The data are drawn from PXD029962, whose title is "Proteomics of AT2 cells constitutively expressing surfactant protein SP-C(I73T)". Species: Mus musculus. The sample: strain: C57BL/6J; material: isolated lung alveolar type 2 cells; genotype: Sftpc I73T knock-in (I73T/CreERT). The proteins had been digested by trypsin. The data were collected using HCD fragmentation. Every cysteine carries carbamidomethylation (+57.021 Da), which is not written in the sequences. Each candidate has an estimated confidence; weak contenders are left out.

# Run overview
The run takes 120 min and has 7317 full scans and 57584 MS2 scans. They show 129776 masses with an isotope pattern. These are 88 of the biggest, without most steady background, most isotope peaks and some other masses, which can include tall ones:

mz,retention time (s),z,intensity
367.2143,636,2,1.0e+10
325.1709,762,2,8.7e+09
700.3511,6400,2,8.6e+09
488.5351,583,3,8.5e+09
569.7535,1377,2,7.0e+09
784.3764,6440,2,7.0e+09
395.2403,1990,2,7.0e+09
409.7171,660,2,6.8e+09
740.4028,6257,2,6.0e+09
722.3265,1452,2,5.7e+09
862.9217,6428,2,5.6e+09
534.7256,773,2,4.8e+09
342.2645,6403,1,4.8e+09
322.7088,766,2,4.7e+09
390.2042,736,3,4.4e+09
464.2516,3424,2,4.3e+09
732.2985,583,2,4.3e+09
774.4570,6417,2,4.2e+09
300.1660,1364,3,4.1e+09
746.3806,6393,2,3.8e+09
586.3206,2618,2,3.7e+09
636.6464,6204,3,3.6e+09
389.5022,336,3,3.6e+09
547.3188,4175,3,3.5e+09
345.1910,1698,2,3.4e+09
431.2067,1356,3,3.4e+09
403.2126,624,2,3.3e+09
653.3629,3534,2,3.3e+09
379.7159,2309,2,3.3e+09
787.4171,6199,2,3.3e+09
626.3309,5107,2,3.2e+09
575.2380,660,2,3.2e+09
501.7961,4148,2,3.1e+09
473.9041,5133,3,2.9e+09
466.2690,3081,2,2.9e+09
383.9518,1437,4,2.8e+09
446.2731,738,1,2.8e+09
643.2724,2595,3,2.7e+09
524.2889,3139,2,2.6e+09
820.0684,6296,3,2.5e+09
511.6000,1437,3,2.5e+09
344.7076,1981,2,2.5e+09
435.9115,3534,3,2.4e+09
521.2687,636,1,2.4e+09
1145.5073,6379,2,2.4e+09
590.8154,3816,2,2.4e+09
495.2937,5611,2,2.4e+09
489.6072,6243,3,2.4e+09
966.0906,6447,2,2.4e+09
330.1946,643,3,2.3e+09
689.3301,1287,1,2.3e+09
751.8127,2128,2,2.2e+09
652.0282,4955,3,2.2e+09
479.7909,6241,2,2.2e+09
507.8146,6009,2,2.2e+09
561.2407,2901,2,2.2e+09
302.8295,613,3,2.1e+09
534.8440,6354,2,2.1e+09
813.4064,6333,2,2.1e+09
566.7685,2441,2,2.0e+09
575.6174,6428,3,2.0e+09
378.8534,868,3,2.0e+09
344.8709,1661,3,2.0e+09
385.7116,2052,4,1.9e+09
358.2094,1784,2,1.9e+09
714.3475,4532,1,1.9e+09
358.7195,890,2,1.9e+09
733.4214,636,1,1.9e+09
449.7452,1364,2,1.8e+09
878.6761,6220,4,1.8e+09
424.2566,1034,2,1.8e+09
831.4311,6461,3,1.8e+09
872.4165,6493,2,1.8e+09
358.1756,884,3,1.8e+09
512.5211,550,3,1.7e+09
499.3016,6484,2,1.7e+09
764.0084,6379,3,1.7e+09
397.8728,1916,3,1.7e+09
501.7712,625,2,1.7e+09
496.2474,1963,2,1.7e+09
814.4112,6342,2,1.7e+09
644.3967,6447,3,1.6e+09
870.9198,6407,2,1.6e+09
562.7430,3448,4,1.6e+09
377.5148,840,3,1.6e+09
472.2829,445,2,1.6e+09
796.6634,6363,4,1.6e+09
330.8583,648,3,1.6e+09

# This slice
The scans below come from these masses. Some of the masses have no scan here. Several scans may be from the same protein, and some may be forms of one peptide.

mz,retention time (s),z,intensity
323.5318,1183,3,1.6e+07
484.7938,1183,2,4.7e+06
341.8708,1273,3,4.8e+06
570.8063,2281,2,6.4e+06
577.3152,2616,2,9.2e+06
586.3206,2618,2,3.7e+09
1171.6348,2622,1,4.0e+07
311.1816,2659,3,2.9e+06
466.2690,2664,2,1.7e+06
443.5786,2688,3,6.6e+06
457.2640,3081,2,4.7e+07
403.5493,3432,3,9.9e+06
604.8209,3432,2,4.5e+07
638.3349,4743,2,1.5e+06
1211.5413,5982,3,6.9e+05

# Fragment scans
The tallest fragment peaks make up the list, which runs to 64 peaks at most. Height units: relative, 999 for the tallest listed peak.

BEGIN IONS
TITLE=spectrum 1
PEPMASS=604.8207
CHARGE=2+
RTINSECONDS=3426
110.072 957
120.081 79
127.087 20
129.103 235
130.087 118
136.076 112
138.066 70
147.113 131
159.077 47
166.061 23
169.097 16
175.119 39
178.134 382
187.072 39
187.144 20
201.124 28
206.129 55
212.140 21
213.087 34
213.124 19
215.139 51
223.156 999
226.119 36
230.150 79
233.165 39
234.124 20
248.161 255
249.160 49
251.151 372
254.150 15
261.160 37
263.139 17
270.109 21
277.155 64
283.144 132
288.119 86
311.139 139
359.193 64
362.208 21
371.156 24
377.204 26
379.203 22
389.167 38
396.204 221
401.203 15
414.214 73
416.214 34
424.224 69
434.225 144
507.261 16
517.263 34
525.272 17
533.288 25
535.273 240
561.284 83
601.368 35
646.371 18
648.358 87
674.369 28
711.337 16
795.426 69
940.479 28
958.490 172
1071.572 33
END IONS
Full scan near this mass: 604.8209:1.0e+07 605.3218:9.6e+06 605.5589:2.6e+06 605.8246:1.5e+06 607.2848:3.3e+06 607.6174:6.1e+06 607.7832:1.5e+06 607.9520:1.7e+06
Possible peptides:
1. HIYFITGETK: 99%
Fragment assignments: 110.072 = Imm-H, 120.081 = Imm-F, 129.103 = y1-H2O, 130.087 = y1-NH3, 136.076 = Imm-Y, 147.113 = y1, 159.077 = TG internal, 187.072 = GE internal, 187.144 = IT-CO internal, 215.139 = IT internal, 223.156 = a2, 230.150 = y2-H2O, 233.165 = FI-CO internal, 248.161 = y2, 249.160 = IY-CO internal, 251.151 = b2, 261.160 = FI internal, 270.109 = TGE-H2O internal, 277.155 = IY internal, 283.144 = YF-CO internal, 288.119 = TGE internal, 311.139 = YF internal, 359.193 = y3-H2O, 362.208 = FIT internal, 377.204 = y3, 379.203 = b6-H2O 2+, 389.167 = TGET internal, 396.204 = b3-H2O, 401.203 = ITGE internal, 414.214 = b3, 416.214 = y4-H2O, 424.224 = IYF internal, 434.225 = y4, 517.263 = y5-H2O, 525.272 = YFIT internal, 533.288 = a4, 535.273 = y5, 561.284 = b4, 646.371 = a5, 648.358 = y6, 674.369 = b5, 795.426 = y7, 940.479 = y8-H2O, 958.490 = y8, 1071.572 = y9

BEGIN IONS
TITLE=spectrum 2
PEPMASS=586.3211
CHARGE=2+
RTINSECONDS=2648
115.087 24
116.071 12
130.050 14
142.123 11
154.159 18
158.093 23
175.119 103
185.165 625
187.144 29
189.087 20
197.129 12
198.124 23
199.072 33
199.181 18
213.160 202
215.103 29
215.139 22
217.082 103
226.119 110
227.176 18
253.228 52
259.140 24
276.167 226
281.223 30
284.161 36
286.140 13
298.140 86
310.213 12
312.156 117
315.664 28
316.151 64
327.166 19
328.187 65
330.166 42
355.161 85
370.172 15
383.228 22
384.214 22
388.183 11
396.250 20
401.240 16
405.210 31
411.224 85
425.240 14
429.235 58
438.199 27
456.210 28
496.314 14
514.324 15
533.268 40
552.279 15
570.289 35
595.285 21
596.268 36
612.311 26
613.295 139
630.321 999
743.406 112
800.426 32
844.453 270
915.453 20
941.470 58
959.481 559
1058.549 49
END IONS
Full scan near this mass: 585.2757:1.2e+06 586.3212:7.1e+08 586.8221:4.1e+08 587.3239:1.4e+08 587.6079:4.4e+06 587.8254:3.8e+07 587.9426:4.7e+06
Possible peptides:
1. LVDTLPQETR: 99%
Fragment assignments: 158.093 = y1-NH3, 175.119 = y1, 185.165 = a2, 187.144 = TL-CO internal, 189.087 = DT-CO internal, 197.129 = TL-H2O internal, 198.124 = PQ-CO internal, 199.072 = DT-H2O internal, 213.160 = b2, 215.103 = VD internal, 215.139 = TL internal, 217.082 = DT internal, 226.119 = PQ internal, 259.140 = y2-NH3, 276.167 = y2, 298.140 = VDT-H2O internal, 312.156 = DTL-H2O internal, 315.664 = y5 2+, 316.151 = VDT internal, 328.187 = b3, 330.166 = DTL internal, 355.161 = PQE internal, 388.183 = y3-NH3, 401.240 = a4, 405.210 = y3, 411.224 = b4-H2O, 429.235 = b4, 456.210 = PQET internal, 533.268 = y4, 612.311 = y5-H2O, 613.295 = y5-NH3, 630.321 = y5, 743.406 = y6, 844.453 = y7, 941.470 = y8-H2O, 959.481 = y8, 1058.549 = y9

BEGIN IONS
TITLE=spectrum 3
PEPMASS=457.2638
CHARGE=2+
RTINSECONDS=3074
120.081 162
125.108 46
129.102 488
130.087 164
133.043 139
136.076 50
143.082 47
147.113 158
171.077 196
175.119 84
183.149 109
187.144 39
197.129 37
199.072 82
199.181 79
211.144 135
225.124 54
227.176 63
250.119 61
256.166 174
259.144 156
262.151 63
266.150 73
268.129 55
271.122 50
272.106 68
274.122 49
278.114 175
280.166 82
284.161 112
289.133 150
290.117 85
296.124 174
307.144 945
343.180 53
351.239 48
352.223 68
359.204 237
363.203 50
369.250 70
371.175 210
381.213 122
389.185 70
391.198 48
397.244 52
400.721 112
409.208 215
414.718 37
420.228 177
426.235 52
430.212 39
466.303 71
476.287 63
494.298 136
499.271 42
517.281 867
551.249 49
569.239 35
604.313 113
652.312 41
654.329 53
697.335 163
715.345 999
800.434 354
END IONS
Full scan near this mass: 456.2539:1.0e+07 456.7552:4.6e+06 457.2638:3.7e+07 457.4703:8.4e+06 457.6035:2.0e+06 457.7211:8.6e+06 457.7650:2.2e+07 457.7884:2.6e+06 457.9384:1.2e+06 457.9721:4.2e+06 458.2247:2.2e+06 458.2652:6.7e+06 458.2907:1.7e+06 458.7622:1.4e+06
Possible peptides:
1. ILT[Dehydrated]SPLCK: 90%
Fragment assignments: 129.102 = y1-H2O, 130.087 = y1-NH3, 133.043 = Imm-C(cam), 147.113 = y1, 199.181 = a2, 227.176 = b2, 250.119 = T[Dehydrated]SP-H2O internal, 259.144 = y4 2+, 266.150 = LT[Dehydrated]S-H2O internal, 268.129 = T[Dehydrated]SP internal, 284.161 = LT[Dehydrated]S internal, 289.133 = y2-H2O, 290.117 = y2-NH3, 307.144 = y2, 369.250 = a4, 371.175 = PLC internal, 381.213 = LT[Dehydrated]SP internal, 397.244 = b4, 400.721 = y7 2+, 420.228 = y3, 466.303 = a5, 476.287 = b5-H2O, 494.298 = b5, 499.271 = y4-H2O, 517.281 = y4, 604.313 = y5, 800.434 = y7

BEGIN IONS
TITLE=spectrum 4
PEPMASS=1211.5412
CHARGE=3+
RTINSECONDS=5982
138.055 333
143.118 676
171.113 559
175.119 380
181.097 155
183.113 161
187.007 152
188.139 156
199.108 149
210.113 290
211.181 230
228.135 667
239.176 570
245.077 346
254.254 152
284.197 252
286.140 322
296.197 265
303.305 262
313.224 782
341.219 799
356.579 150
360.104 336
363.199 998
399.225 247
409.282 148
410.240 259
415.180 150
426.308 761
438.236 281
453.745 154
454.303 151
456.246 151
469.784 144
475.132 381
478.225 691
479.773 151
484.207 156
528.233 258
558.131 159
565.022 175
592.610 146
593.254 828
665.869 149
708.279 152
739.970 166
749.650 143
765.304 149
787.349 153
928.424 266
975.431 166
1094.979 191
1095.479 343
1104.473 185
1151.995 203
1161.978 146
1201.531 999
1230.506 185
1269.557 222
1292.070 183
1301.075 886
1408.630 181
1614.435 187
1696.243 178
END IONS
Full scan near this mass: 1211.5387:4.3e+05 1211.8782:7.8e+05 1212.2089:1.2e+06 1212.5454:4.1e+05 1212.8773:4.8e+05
Possible peptides: unknown

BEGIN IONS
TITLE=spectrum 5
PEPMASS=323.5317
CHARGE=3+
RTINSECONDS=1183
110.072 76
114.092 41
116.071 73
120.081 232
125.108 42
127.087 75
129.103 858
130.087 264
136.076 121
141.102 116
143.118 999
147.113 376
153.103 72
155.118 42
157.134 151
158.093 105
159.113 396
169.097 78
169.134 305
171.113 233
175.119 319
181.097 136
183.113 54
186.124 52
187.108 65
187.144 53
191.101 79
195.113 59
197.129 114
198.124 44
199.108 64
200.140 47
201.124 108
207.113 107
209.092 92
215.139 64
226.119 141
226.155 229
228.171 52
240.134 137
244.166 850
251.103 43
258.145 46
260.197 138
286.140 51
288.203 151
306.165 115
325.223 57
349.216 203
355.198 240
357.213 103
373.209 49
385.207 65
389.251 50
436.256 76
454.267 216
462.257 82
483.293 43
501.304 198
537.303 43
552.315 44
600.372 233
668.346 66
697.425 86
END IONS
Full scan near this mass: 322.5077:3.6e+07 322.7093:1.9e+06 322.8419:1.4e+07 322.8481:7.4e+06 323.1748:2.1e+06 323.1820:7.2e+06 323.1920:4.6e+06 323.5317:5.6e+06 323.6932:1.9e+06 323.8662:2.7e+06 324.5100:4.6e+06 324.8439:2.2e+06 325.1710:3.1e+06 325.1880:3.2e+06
Possible peptides:
1. GLTPVKEPK: 99%
Fragment assignments: 129.103 = y1-H2O, 130.087 = y1-NH3, 143.118 = a2, 147.113 = y1, 153.103 = b2-H2O, 171.113 = b2, 187.108 = y3 2+, 226.155 = y2-H2O, 244.166 = y2, 325.223 = PVK internal, 349.216 = y6 2+, 355.198 = y3-H2O, 357.213 = VKE internal, 373.209 = y3, 454.267 = PVKE internal, 483.293 = y4-H2O, 501.304 = y4, 600.372 = y5, 697.425 = y6

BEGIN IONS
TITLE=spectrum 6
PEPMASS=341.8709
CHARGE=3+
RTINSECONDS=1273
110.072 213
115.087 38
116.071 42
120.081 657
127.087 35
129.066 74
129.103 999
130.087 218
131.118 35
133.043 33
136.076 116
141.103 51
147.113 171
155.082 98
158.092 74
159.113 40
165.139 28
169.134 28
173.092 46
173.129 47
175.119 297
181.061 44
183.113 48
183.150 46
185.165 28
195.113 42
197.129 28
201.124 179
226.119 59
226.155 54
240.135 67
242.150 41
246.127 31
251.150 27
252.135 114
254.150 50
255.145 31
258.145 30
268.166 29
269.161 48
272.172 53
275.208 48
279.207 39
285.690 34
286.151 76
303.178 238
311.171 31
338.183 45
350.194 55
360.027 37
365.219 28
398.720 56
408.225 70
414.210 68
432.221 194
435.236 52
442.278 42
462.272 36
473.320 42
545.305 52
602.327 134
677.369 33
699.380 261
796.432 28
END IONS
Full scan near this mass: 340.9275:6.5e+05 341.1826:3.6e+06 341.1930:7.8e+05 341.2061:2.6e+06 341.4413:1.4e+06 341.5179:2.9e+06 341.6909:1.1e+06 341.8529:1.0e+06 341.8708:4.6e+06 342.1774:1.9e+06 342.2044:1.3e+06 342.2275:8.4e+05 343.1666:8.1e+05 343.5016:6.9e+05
Possible peptides:
1. VKPPGLEQR: 99%
Fragment assignments: 158.092 = y1-NH3, 175.119 = y1, 252.135 = PPG internal, 268.166 = PGL internal, 286.151 = y2-NH3, 303.178 = y2, 350.194 = y6 2+, 365.219 = PPGL internal, 398.720 = y7 2+, 414.210 = y3-H2O, 432.221 = y3, 462.272 = b5-NH3, 545.305 = y4, 602.327 = y5, 699.380 = y6, 796.432 = y7

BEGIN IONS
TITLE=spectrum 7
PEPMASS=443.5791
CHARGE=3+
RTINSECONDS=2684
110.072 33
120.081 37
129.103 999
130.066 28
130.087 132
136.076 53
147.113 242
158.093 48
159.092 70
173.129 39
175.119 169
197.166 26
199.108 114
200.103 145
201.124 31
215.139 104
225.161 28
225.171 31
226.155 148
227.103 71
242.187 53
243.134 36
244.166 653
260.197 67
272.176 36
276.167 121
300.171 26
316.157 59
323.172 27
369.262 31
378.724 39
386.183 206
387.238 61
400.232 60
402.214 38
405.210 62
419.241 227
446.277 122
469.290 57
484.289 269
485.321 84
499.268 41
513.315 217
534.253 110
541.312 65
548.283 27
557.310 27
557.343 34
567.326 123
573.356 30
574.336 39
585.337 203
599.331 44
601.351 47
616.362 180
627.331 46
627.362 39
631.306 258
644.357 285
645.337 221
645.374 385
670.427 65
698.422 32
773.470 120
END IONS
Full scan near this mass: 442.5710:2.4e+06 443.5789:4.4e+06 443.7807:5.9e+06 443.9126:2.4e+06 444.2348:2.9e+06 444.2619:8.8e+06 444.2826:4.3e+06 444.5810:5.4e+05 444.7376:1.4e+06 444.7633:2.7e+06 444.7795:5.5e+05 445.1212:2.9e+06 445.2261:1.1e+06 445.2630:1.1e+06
Compared with scan 2, this peptide measures about 157.09 Da heavier. Shared peaks include that scan's y1, y2 and y3.
Possible peptides:
1. RLVDTLPQ[Deamidated]ETR: 99%
Fragment assignments: 158.093 = y1-NH3, 175.119 = y1, 276.167 = y2, 316.157 = y5 2+, 369.262 = b3, 405.210 = y3, 484.289 = b4, 534.253 = y4, 557.343 = a5, 567.326 = b5-H2O, 585.337 = b5, 631.306 = y5, 670.427 = a6, 698.422 = b6

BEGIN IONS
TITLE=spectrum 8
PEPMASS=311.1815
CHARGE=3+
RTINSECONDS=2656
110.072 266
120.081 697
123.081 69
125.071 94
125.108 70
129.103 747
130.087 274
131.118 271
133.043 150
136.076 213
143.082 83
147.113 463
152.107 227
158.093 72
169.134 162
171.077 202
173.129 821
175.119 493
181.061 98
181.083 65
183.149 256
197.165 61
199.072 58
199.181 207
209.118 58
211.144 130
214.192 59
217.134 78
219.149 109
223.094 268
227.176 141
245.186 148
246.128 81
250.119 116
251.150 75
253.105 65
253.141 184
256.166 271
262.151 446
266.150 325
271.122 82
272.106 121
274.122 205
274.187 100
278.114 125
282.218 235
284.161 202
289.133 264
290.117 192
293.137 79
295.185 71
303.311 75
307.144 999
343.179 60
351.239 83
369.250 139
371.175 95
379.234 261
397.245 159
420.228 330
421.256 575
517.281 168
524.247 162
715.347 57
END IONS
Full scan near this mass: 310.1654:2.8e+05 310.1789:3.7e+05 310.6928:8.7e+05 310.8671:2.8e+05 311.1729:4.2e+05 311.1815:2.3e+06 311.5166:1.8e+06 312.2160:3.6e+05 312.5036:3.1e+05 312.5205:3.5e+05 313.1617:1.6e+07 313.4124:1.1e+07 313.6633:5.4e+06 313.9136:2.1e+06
Against scan 3, the neutral mass is about 18.01 Da heavier. Recurring here: scan 3's b2, y1, y2, y3 and y4.
Possible peptides:
1. ILTSPLCK: 99%
Fragment assignments: 129.103 = y1-H2O, 130.087 = y1-NH3, 133.043 = Imm-C(cam), 147.113 = y1, 199.181 = a2, 227.176 = b2, 289.133 = y2-H2O, 290.117 = y2-NH3, 307.144 = y2, 371.175 = PLC internal, 397.245 = b4-H2O, 420.228 = y3, 517.281 = y4

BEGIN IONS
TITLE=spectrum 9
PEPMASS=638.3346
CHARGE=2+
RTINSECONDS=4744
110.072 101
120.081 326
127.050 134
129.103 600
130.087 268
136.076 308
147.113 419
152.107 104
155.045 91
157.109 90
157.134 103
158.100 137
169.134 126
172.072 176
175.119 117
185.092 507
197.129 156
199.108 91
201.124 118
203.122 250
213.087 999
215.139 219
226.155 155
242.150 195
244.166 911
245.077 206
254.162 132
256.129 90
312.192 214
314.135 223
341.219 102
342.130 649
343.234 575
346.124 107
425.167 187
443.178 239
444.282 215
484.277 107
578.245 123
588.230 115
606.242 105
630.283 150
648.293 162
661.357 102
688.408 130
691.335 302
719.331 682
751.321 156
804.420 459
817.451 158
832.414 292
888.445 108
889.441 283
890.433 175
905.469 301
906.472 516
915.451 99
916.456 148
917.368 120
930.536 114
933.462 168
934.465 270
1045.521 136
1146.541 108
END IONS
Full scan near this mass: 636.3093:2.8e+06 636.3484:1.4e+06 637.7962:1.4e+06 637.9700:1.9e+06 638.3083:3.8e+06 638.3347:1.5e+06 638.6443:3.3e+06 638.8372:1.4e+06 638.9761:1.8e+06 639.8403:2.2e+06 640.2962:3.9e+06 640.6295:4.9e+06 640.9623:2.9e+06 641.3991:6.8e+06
Possible peptides:
1. GNSSLEMLTPVK: 90%
Fragment assignments: 129.103 = y1-H2O, 130.087 = y1-NH3, 147.113 = y1, 155.045 = b2-NH3, 172.072 = b2, 343.234 = y3, 444.282 = y4, 688.408 = y6, 817.451 = y7, 930.536 = y8

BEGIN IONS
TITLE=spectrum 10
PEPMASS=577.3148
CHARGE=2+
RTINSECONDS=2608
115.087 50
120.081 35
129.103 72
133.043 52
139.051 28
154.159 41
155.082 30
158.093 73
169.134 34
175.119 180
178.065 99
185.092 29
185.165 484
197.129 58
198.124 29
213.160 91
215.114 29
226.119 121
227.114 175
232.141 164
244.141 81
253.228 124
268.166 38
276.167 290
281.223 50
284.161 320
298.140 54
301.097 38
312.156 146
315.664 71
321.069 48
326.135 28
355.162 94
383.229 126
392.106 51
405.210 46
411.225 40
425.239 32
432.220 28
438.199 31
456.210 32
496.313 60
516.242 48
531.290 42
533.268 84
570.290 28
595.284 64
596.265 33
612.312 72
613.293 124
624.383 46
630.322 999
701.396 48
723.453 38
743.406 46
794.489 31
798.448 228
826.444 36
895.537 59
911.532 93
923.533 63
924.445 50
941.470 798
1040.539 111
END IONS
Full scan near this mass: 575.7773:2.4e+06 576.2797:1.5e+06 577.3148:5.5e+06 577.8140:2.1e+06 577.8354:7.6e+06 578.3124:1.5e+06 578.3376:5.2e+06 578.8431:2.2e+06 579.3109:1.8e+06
Against scan 2, this peptide measures about 18.01 Da lighter. Shared peaks include scan 2's b2, y1, y2, y3, y4, y5, y5 2+ and y6. Shifted by that mass: that scan's b4 to 411.225, y7 to 826.444, y8 to 941.470, y9 to 1040.539.
Possible peptides:
1. LVDT[Dehydrated]LPQETR: 75%
2. LVD[Dehydrated]TLPQETR: 15%
Same sequence; the site is what is uncertain.
Fragment assignments (best match): 158.093 = y1-NH3, 169.134 = T[Dehydrated]L-CO internal, 175.119 = y1, 185.165 = a2, 197.129 = T[Dehydrated]L internal, 198.124 = PQ-CO internal, 213.160 = b2, 226.119 = PQ internal, 276.167 = y2, 298.140 = VDT[Dehydrated] internal, 312.156 = DT[Dehydrated]L internal, 315.664 = y5 2+, 355.162 = PQE internal, 383.229 = a4, 405.210 = y3, 411.225 = b4, 456.210 = PQET internal, 516.242 = y4-NH3, 533.268 = y4, 612.312 = y5-H2O, 613.293 = y5-NH3, 630.322 = y5, 743.406 = y6, 826.444 = y7, 924.445 = y8-NH3, 941.470 = y8, 1040.539 = y9

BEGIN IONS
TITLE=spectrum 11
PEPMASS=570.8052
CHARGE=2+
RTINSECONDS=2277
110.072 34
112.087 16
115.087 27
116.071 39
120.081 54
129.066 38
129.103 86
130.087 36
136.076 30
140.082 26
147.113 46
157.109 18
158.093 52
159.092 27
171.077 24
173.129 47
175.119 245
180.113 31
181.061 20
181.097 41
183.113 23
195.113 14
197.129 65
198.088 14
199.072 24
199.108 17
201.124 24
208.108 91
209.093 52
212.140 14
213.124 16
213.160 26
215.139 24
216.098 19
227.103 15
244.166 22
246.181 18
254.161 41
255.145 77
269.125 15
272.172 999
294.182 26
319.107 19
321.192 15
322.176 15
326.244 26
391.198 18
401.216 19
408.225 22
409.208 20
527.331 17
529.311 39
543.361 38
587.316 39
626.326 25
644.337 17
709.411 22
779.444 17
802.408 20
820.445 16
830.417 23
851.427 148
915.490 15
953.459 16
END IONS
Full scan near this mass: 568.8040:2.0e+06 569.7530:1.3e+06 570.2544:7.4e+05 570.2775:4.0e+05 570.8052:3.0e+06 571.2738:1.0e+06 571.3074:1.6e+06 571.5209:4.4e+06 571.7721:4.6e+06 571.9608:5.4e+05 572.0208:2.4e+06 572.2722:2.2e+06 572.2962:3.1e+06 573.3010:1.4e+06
Possible peptides:
1. QPLSQSIDPR: 99%
Fragment assignments: 112.087 = Imm-R-NH3, 157.109 = y1-H2O, 158.093 = y1-NH3, 173.129 = LS-CO internal, 175.119 = y1, 183.113 = LS-H2O internal, 198.088 = SQ-H2O internal, 201.124 = LS internal, 208.108 = b2-H2O, 209.093 = b2-NH3, 216.098 = SQ internal, 254.161 = y2-H2O, 255.145 = y2-NH3, 272.172 = y2, 321.192 = b3-H2O, 322.176 = b3-NH3, 408.225 = b4-H2O, 409.208 = b4-NH3, 587.316 = y5, 802.408 = y7, 851.427 = b8-H2O, 915.490 = y8

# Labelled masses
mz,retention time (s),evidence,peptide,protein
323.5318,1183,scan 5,GLTPVKEPK,Mdm1
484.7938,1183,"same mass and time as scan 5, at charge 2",GLTPVKEPK,Mdm1
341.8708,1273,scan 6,VKPPGLEQR,Mdm1
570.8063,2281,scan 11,QPLSQSIDPR,Mdm1
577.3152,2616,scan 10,LVDT[Dehydrated]LPQETR (site uncertain),Scgb1a1
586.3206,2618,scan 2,LVDTLPQETR,Scgb1a1
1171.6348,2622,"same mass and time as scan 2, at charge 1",LVDTLPQETR,Scgb1a1
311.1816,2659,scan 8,ILTSPLCK,Scgb1a1
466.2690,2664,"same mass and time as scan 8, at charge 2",ILTSPLCK,Scgb1a1
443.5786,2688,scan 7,RLVDTLPQ[Deamidated]ETR,Scgb1a1
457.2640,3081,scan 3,ILT[Dehydrated]SPLCK,Scgb1a1
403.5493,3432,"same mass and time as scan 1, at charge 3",HIYFITGETK,Hsp90aa1
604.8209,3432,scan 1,HIYFITGETK,Hsp90aa1
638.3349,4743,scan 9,GNSSLEMLTPVK,Mdm1
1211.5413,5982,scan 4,unlabelled,-

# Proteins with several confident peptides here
- Scans 2, 3, 7, 8 and 10: 3 peptides of Uteroglobin (Scgb1a1, Q06318). These scans cover residues 64-74 and 84-91 of its 96 residues.
- Scans 5, 6, 9 and 11: 4 peptides of Nuclear protein MDM1 (Mdm1, Q9D067). These scans cover residues 161-170, 244-252, 259-270 and 543-551 of its 708 residues.